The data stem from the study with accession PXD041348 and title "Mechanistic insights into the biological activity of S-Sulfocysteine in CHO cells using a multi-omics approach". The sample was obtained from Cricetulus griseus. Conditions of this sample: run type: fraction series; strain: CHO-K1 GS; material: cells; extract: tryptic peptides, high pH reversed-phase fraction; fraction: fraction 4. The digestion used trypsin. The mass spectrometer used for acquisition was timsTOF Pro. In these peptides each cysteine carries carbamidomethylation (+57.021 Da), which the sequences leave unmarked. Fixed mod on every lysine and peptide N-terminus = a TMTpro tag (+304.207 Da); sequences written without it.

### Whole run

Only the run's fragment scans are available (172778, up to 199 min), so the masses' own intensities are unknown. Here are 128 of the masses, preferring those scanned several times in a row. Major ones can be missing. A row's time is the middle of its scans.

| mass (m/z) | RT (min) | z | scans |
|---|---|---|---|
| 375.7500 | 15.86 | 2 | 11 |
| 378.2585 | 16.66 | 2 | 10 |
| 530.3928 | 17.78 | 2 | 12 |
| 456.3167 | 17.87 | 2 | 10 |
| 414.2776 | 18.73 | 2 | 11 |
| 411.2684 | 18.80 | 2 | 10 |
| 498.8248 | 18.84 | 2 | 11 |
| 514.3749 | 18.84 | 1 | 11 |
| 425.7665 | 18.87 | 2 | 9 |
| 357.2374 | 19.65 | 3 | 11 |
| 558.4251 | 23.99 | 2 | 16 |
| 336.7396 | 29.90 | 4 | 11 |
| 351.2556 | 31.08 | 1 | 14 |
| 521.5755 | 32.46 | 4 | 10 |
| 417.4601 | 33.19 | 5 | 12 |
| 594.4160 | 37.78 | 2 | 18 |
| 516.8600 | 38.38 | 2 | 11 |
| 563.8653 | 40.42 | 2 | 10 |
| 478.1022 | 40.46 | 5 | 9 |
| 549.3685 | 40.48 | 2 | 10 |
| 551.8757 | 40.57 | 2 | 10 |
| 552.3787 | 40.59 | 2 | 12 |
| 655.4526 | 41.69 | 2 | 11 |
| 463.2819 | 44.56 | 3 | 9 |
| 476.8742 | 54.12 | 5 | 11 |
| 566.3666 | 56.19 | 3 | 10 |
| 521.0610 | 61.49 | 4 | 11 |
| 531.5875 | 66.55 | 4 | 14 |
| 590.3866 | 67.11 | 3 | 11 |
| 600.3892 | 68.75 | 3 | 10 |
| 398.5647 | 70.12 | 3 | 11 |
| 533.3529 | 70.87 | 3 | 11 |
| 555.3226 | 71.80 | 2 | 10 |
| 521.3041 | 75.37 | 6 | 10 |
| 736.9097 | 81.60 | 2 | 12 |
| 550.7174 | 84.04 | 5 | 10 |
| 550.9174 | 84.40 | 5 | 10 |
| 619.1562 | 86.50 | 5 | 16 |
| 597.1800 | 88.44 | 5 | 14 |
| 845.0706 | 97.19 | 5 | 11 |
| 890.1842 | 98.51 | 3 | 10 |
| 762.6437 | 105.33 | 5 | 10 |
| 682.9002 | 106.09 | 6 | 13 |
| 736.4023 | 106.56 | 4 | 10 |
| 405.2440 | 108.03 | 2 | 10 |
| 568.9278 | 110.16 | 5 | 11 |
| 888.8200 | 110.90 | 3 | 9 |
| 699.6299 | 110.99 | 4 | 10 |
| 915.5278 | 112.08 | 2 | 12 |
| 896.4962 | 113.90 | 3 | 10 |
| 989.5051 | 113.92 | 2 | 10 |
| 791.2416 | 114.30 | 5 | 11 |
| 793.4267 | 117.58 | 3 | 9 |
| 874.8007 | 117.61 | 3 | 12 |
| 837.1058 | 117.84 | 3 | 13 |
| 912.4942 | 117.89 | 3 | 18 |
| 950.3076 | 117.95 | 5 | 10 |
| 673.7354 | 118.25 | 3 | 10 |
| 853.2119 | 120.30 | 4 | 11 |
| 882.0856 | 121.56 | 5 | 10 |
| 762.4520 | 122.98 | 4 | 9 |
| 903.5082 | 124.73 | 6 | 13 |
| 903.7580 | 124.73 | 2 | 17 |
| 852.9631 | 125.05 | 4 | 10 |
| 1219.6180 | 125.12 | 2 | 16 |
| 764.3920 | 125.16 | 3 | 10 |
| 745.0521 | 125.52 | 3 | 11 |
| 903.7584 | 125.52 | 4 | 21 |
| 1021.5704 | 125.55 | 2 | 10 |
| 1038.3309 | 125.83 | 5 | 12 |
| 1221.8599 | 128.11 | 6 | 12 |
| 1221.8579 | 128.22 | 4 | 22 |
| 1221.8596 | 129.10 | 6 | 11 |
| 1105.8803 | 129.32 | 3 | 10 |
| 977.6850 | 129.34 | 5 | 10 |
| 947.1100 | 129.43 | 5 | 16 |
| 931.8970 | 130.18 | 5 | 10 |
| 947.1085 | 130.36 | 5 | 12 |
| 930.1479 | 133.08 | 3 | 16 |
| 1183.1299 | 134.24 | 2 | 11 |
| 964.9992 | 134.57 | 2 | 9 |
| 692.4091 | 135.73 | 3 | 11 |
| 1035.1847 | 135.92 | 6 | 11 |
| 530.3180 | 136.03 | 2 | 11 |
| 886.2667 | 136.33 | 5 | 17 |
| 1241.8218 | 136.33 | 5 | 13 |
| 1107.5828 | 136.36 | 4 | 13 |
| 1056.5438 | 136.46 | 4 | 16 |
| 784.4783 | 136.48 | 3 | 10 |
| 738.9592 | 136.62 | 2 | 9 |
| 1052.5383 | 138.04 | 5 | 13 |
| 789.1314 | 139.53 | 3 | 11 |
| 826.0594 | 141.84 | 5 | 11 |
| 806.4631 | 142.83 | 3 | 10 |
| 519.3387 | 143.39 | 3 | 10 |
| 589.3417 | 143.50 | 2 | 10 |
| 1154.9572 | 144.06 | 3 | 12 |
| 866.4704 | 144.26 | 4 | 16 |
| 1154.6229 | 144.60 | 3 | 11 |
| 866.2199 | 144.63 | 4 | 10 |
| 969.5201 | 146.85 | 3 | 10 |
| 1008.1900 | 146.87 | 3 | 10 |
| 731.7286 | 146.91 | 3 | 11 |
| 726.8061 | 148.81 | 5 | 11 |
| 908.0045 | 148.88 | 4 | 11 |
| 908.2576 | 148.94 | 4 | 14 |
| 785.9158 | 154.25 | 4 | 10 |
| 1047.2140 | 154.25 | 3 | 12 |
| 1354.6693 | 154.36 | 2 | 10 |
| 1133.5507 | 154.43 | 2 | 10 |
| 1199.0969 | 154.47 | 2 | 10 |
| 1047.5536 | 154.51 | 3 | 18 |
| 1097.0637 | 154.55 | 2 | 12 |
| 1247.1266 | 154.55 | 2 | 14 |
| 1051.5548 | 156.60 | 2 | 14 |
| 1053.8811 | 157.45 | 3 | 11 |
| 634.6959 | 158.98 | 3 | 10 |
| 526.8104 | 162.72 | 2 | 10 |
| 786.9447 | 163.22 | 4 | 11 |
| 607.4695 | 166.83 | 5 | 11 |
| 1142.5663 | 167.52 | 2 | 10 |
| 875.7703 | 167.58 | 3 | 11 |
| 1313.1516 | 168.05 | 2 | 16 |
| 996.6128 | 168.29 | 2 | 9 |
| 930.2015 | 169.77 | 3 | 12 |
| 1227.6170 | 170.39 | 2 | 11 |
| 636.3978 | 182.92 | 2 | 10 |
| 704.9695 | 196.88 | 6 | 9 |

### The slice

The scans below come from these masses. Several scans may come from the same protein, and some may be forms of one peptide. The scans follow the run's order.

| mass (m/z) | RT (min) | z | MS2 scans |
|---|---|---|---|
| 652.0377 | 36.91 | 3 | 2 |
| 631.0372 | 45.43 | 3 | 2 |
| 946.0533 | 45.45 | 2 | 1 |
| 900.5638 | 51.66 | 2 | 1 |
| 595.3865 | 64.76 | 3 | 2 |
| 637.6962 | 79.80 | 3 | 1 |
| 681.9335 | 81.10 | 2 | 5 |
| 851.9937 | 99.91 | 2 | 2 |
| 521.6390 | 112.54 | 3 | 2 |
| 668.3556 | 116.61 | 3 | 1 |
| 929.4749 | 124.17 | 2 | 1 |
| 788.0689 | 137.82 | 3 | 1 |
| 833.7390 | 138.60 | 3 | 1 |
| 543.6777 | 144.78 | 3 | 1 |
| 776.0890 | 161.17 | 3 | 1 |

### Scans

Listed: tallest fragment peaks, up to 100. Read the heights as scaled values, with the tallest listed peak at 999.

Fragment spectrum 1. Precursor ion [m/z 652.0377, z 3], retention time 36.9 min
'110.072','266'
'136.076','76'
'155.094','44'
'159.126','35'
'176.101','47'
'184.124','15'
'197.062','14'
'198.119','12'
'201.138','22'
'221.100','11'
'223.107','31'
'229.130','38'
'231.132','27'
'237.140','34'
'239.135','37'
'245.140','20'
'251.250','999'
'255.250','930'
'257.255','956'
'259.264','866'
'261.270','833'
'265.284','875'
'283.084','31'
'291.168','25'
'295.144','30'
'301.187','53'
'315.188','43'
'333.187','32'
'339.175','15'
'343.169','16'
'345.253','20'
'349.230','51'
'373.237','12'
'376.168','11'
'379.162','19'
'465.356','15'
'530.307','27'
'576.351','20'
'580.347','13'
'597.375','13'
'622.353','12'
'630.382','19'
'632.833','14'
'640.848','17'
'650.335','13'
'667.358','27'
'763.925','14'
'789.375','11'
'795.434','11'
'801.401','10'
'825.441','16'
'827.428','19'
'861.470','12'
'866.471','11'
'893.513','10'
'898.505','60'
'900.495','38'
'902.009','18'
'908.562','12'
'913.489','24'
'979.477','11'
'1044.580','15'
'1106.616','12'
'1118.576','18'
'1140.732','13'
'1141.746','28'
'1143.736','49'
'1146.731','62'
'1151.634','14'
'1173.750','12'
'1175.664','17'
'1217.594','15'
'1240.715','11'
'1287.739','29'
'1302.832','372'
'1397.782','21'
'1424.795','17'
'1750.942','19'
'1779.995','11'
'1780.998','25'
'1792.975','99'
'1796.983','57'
Best candidate: KTSYAQHQQVR, very likely, 90%
Peak assignments: 530.307 y4, 667.358 y5, 795.434 y6, 866.471 y7, 1217.594 y10, 580.347 b5++, 1287.739 b6, 1424.795 b7, 1779.995 b10, 650.335 y5-NH3, 908.562 b3-NH3, 110.072 imm(H), 136.076 imm(Y)

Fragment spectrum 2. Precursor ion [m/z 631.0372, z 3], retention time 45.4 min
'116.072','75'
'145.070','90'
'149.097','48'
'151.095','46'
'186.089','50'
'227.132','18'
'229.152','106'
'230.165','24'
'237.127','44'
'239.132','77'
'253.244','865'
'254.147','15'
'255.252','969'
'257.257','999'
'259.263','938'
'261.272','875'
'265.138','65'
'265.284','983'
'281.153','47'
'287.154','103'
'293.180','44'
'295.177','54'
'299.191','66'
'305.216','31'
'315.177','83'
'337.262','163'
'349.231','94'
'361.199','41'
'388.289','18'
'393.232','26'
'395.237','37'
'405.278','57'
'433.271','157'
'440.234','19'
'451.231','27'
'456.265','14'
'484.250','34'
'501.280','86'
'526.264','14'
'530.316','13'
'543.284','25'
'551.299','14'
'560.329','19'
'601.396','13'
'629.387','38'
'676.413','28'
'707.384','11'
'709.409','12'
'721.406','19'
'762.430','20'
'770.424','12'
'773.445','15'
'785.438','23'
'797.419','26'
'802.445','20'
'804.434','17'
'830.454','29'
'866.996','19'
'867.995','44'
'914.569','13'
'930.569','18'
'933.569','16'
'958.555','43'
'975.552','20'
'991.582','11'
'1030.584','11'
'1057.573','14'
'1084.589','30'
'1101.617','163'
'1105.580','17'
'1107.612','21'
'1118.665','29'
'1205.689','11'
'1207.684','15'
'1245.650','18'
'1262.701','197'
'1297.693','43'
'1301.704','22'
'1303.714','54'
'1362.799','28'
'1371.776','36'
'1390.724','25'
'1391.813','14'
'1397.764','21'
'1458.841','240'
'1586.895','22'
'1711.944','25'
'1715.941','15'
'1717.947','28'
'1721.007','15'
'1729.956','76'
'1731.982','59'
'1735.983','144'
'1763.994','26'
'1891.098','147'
Best candidate: QPVGSGQKPQTR, very likely, 90%
Peak assignments: 501.280 y4, 933.569 y5, 1118.665 y7, 1205.689 y8, 1262.701 y9, 1458.841 y11, 433.271 b1, 530.316 b2, 629.387 b3, 773.445 b5, 830.454 b6, 484.250 y4-NH3, 1101.617 y7-NH3, 721.406 y11-NH3++, 405.278 a1, 601.396 a3, 1891.098 precursor

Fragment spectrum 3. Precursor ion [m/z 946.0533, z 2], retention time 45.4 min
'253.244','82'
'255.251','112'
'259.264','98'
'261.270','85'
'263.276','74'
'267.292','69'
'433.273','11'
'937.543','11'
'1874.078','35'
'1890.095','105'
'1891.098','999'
Best candidate: QPVGSGQKPQTR, toss-up, 60%
Peak assignments: 433.273 b1, 937.543 precursor-NH3++, 1891.098 precursor

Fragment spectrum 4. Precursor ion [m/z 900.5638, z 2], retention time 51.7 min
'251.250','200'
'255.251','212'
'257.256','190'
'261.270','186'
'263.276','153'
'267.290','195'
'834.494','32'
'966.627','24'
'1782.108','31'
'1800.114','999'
Best candidate: GTAKPQASK, toss-up, 60%
Peak assignments: 834.494 y5, 966.627 b4, 1800.114 precursor

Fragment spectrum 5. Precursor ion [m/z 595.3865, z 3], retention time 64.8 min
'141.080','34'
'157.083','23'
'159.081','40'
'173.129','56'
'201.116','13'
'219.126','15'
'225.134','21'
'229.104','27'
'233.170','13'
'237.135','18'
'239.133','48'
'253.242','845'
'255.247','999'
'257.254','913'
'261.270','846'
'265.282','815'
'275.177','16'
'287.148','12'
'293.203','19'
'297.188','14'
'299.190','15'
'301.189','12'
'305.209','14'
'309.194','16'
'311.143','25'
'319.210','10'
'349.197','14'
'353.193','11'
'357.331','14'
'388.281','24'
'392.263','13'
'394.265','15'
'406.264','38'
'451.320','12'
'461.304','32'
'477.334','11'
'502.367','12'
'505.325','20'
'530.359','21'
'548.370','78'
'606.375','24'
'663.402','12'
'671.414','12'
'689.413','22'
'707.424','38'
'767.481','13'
Best candidate: TVTTPKPK, very likely, 90%
Peak assignments: 451.320 y1, 548.370 y2, 406.264 b1, 505.325 b2, 606.375 b3, 707.424 b4, 530.359 y2-H2O, 689.413 b4-H2O, 477.334 a2

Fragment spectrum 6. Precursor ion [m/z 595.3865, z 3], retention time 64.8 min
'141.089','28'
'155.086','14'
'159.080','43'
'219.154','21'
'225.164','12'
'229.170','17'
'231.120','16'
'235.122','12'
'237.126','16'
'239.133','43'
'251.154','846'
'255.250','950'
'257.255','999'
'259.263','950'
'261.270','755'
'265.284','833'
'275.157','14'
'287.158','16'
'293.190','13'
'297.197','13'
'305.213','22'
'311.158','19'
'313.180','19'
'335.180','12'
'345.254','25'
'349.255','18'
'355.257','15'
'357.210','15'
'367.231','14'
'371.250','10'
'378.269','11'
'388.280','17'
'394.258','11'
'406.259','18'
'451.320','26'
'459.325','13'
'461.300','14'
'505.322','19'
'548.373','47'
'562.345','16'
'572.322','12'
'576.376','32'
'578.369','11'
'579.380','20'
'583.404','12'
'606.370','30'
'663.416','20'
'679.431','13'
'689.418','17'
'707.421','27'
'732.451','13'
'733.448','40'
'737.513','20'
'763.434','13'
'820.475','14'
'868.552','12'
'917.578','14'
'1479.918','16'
The same precursor as scan 5 and at about the same time. Recurring here: scan 5's b1, b2, b3, b4, y1 and y2.
Best candidate: TVTTPKPK, very likely, 90%
Peak assignments: 451.320 y1, 548.373 y2, 406.259 b1, 505.322 b2, 606.370 b3, 707.421 b4, 689.418 b4-H2O, 378.269 a1, 578.369 a3, 679.431 a4, 305.213 intact tag

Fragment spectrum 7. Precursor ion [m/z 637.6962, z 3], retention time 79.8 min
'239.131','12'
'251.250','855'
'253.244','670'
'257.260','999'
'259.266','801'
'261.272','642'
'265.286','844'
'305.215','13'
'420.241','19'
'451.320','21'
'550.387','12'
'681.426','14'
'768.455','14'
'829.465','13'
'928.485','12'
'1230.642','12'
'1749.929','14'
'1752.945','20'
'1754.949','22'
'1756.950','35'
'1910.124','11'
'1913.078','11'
Best candidate: DKMCSMVK, very likely, 90%
Peak assignments: 451.320 y1, 550.387 y2, 681.426 y3, 768.455 y4, 928.485 y5, 420.241 b1, 1230.642 b5, 305.215 intact tag

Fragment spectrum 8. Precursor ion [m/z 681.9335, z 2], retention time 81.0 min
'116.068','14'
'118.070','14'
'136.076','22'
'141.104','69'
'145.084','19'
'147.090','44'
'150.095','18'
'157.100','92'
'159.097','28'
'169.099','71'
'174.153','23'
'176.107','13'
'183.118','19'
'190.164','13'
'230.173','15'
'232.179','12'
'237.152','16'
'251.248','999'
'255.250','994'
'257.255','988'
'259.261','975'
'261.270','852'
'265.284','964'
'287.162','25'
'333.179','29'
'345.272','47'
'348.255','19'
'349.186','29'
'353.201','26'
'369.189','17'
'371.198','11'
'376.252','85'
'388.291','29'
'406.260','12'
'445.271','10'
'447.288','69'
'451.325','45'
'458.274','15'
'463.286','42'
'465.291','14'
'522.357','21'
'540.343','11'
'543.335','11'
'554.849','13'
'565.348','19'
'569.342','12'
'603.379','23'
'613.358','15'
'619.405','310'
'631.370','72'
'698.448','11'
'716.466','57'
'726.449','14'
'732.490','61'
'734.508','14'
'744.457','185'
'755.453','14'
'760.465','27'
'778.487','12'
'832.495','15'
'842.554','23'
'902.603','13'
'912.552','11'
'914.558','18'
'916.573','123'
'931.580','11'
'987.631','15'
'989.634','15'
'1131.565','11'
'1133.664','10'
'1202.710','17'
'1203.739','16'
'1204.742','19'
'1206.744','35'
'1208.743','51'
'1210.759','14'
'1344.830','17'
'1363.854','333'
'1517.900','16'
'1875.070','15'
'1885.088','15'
Best candidate: AAPSLPAK, very likely, 90%
Peak assignments: 451.325 y1, 522.357 y2, 619.405 y3, 732.490 y4, 916.573 y6, 987.631 y7, 376.252 b1, 447.288 b2, 631.370 b4, 744.457 b5, 912.552 b7, 613.358 b4-H2O, 726.449 b5-H2O, 348.255 a1, 603.379 a4, 716.466 a5

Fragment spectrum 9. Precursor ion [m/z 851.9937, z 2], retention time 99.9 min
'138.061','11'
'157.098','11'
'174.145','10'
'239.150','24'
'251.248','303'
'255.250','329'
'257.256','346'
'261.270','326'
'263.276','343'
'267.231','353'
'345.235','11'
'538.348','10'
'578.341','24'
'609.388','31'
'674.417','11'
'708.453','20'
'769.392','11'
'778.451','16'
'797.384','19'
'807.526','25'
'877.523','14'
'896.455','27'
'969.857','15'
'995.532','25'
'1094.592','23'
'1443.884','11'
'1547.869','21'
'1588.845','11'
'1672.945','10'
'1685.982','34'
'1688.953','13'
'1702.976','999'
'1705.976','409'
Best candidate: GFCQVVVASK, very likely, 90%
Peak assignments: 538.348 y2, 609.388 y3, 708.453 y4, 807.526 y5, 797.384 b4, 896.455 b5, 995.532 b6, 1094.592 b7, 769.392 a4, 1702.976 precursor

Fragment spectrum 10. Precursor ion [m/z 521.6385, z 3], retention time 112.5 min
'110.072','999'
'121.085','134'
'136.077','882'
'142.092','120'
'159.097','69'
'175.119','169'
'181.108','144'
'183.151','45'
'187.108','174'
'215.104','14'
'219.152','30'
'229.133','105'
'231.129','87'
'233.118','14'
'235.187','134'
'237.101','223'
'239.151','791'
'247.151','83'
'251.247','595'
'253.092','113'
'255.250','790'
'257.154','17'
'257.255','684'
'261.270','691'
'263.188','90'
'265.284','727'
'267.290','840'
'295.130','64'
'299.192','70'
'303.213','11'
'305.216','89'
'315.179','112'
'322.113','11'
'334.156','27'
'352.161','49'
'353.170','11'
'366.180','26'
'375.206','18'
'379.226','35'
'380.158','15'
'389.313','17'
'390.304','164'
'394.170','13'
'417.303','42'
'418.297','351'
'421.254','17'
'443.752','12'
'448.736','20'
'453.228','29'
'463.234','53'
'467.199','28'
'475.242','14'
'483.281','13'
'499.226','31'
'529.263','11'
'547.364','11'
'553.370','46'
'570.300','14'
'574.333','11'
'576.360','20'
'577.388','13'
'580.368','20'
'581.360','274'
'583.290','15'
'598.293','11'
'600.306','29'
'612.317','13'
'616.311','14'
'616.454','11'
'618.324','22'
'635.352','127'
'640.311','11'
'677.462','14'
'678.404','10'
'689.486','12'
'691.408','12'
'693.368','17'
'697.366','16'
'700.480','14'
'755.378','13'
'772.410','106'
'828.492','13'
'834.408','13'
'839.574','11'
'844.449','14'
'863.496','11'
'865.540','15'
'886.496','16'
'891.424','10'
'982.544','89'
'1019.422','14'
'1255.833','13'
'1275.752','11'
Best candidate: IYPLHDVFVR, likely, 75%
Peak assignments: 175.119 y1, 421.254 y3, 635.352 y5, 772.410 y6, 982.544 y8, 418.297 b1, 581.360 b2, 678.404 b3, 618.324 y5-NH3, 755.378 y6-NH3, 390.304 a1, 553.370 a2, 352.161 HDV internal, 499.226 HDVF internal, 110.072 imm(H), 136.077 imm(Y), 305.216 intact tag

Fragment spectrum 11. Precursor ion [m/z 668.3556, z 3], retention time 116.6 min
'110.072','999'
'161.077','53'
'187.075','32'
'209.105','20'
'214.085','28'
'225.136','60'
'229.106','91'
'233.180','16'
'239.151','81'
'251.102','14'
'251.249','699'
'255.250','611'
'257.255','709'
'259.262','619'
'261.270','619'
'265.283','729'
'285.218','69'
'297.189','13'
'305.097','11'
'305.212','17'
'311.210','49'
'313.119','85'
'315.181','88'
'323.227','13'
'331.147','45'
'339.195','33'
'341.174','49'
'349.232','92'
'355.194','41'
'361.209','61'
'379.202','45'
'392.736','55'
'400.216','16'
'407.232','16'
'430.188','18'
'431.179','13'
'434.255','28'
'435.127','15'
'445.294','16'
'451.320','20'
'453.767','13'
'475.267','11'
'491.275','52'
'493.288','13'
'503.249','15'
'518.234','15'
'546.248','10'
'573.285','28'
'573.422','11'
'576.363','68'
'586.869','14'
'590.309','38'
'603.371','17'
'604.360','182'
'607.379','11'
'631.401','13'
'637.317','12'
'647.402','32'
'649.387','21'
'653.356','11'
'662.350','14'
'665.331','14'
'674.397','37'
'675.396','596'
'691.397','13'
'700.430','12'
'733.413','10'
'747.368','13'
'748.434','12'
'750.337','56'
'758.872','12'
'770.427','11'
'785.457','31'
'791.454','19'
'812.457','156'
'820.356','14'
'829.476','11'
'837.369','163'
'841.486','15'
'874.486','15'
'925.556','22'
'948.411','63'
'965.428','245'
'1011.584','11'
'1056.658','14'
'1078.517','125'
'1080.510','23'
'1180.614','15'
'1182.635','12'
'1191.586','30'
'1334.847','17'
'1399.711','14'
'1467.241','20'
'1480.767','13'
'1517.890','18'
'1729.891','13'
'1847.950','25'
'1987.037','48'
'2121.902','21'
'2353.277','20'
Best candidate: EGLAHLIQSCGLGGMR, near certain, 99%
Peak assignments: 590.309 y6, 750.337 y7, 837.369 y8, 965.428 y9, 1078.517 y10, 1191.586 y11, 1399.711 y13, 434.255 b1, 491.275 b2, 604.360 b3, 675.396 b4, 812.457 b5, 925.556 b6, 573.285 y6-NH3, 820.356 y8-NH3, 948.411 y9-NH3, 576.363 a3, 647.402 a4, 662.350 precursor-H2O+++, 110.072 imm(H), 305.212 intact tag

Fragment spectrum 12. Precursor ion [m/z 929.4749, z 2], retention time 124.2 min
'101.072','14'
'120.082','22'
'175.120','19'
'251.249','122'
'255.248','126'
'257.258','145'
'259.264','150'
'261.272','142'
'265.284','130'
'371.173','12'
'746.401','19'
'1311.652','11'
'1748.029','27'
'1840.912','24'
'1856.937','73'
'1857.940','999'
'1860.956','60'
Best candidate: CGQMIFAQALVCR, very likely, 90%
Peak assignments: 175.120 y1, 746.401 y6, 1311.652 b9, 1857.940 precursor, 101.072 imm(Q), 120.082 imm(F)

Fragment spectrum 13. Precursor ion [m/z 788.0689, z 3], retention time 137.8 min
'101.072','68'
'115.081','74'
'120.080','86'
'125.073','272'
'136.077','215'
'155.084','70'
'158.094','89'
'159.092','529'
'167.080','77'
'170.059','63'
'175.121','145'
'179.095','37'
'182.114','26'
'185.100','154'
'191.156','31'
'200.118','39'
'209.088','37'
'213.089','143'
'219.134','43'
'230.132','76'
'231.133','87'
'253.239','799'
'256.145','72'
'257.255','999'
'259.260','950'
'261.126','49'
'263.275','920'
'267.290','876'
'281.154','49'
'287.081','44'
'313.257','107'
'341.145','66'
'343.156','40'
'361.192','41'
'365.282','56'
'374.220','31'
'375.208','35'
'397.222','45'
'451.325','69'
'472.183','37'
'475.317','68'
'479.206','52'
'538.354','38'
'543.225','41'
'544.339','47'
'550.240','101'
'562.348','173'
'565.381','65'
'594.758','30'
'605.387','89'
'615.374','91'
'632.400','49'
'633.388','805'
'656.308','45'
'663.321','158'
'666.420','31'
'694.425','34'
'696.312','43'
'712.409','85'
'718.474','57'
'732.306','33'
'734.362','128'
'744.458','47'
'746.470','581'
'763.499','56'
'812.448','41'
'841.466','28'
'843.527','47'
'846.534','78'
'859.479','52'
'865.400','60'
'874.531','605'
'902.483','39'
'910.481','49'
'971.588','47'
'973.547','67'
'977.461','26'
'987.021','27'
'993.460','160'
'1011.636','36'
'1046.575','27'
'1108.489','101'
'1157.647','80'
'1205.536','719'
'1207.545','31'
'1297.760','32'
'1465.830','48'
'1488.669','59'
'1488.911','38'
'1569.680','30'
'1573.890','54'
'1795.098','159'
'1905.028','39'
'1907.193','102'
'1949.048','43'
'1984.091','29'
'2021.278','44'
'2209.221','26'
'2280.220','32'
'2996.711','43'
Best candidate: GLSALQPWPDQMAIACGSR, near certain, 99%
Peak assignments: 175.121 y1, 479.206 y4, 550.240 y5, 663.321 y6, 734.362 y7, 865.400 y8, 993.460 y9, 1108.489 y10, 1205.536 y11, 696.312 y12++, 1488.669 y13, 475.317 b2, 562.348 b3, 633.388 b4, 746.470 b5, 874.531 b6, 971.588 b7, 1157.647 b8, 158.094 y1-NH3, 594.758 y11-NH3++, 544.339 b3-H2O, 615.374 b4-H2O, 718.474 a5, 846.534 a6, 341.145 PDQ internal, 472.183 PDQM internal, 543.225 PDQMA internal, 656.308 PDQMAI internal, 101.072 imm(Q), 159.092 imm(W)

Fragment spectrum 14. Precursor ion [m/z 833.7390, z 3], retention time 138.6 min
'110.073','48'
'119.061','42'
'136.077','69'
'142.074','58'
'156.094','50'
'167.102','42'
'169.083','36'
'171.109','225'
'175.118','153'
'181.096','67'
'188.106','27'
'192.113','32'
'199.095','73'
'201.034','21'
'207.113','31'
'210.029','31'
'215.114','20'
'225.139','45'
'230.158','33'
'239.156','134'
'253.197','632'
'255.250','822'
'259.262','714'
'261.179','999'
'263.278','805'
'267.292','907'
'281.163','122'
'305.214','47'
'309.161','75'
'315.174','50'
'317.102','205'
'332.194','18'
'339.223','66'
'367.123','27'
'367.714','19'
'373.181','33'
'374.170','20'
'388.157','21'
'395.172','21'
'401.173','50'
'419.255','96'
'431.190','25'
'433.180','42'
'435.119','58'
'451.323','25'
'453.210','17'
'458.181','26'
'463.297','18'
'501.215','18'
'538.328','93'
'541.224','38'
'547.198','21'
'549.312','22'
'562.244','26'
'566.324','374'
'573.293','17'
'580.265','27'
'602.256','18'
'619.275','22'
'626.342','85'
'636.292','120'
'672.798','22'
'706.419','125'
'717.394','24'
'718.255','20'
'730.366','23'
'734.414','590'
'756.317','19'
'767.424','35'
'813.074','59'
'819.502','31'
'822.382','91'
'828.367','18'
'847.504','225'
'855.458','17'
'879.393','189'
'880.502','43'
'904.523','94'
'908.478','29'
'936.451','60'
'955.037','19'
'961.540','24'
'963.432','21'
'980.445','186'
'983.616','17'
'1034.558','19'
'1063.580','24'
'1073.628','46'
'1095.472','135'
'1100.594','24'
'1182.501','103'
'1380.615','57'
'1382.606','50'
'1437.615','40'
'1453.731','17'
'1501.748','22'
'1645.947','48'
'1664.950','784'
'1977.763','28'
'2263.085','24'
Best candidate: NFPAIGGTGPTSDTGWGCMLR, near certain, 99%
Peak assignments: 175.118 y1, 636.292 y5, 822.382 y6, 879.393 y7, 980.445 y8, 1095.472 y9, 1182.501 y10, 1380.615 y12, 1437.615 y13, 419.255 b1, 566.324 b2, 734.414 b4, 847.504 b5, 904.523 b6, 961.540 b7, 562.244 y4-NH3, 619.275 y5-NH3, 963.432 y8-NH3, 717.394 b4-NH3, 1501.748 b13-H2O, 538.328 a2, 706.419 a4, 819.502 a5, 305.214 intact tag

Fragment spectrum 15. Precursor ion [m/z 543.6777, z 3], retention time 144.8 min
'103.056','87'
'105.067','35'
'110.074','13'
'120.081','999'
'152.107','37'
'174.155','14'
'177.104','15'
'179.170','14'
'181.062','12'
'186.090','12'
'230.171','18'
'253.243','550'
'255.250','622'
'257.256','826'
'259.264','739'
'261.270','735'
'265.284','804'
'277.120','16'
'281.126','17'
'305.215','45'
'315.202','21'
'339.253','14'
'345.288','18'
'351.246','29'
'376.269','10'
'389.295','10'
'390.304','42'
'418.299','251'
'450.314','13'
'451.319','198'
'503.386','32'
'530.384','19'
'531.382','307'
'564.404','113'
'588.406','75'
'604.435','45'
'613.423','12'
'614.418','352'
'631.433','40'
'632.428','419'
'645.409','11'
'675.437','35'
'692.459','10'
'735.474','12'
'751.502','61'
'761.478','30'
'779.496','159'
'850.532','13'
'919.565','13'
Best candidate: LLTFASQLK, near certain, 99%
Peak assignments: 451.319 y1, 564.404 y2, 692.459 y3, 418.299 b1, 531.382 b2, 632.428 b3, 779.496 b4, 850.532 b5, 675.437 y3-NH3, 614.418 b3-H2O, 761.478 b4-H2O, 919.565 b6-H2O, 390.304 a1, 503.386 a2, 604.435 a3, 751.502 a4, 120.081 imm(F), 305.215 intact tag

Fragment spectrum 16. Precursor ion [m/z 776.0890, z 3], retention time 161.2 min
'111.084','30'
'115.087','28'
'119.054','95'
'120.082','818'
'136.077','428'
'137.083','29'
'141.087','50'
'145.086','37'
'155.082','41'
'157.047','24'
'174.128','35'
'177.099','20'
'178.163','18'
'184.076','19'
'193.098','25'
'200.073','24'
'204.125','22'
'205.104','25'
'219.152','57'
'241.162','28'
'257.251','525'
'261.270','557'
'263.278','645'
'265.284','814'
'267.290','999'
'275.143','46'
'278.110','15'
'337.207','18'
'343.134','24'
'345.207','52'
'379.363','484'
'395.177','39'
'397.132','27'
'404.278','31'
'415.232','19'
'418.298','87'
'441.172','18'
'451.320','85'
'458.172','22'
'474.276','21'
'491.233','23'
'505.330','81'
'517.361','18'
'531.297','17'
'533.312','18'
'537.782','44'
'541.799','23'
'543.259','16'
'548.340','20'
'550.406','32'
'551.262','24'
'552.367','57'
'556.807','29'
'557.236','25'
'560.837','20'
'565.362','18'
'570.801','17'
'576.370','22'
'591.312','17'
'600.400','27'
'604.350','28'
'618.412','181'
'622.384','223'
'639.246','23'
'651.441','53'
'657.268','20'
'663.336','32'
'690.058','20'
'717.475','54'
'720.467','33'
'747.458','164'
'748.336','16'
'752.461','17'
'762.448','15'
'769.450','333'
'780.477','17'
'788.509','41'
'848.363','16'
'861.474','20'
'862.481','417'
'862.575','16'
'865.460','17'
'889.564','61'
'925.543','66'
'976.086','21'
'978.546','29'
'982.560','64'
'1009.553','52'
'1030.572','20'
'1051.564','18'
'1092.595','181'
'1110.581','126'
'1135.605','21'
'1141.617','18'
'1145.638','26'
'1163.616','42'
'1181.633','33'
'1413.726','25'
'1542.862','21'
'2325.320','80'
Best candidate: LSIEDFTAYGGVFGNK, near certain, 99%
Peak assignments: 451.320 y1, 565.362 y2, 622.384 y3, 769.450 y4, 925.543 y6, 982.560 y7, 1145.638 y8, 418.298 b1, 505.330 b2, 618.412 b3, 747.458 b4, 862.481 b5, 1009.553 b6, 1181.633 b8, 548.340 y2-NH3, 600.400 b3-H2O, 1092.595 b7-H2O, 1163.616 b8-H2O, 120.082 imm(F), 136.077 imm(Y)

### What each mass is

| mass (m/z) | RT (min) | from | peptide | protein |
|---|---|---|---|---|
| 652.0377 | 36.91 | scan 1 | KTSYAQHQQVR | Rps3a |
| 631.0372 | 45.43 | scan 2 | QPVGSGQKPQTR | Nolc1 |
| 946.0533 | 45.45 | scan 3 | QPVGSGQKPQTR (uncertain) | Nolc1, if the peptide is right |
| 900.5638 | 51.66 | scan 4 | GTAKPQASK (uncertain) | Nolc1, if the peptide is right |
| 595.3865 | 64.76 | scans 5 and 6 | TVTTPKPK | Nolc1 |
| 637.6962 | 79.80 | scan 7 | DKMCSMVK | Rps3a |
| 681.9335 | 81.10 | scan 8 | AAPSLPAK | Nolc1 |
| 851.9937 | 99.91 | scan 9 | GFCQVVVASK | Slc12a4 |
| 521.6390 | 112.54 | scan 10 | IYPLHDVFVR (uncertain) | Rps3a, if the peptide is right |
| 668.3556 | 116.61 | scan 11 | EGLAHLIQSCGLGGMR | Slc12a4 |
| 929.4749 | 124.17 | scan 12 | CGQMIFAQALVCR | Cysteine protease (G3H4V8) |
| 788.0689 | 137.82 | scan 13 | GLSALQPWPDQMAIACGSR | Alg5 |
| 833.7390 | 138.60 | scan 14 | NFPAIGGTGPTSDTGWGCMLR | Cysteine protease (G3H4V8) |
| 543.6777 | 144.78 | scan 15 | LLTFASQLK | Slc12a4 |
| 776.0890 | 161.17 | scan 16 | LSIEDFTAYGGVFGNK | Atp6ap1 |

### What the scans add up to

- Scans 1 and 7: 2 peptides of Small ribosomal subunit protein eS1 (Rps3a, G3HKG8). These scans cover residues 108-115 and 152-162 of its 264 residues. Scan 10 may belong here too.
- Scans 2, 5, 6 and 8: 3 peptides of Nucleolar and coiled-body phosphoprotein 1 isoform X1 (Nolc1, G3HXV5). These scans cover residues 420-431, 453-460 and 465-472 of its 699 residues. Scans 3 and 4 may belong here too.
- Scans 9, 11 and 15: 3 peptides of Solute carrier family 12 member 4 isoform X2 (Slc12a4, A0A8C2M5L5). These scans cover residues 711-719, 760-769 and 772-787 of its 1085 residues.
- Scans 12 and 14: 2 peptides of Cysteine protease (I79_005321, G3H4V8). These scans cover residues 58-91 of its 394 residues.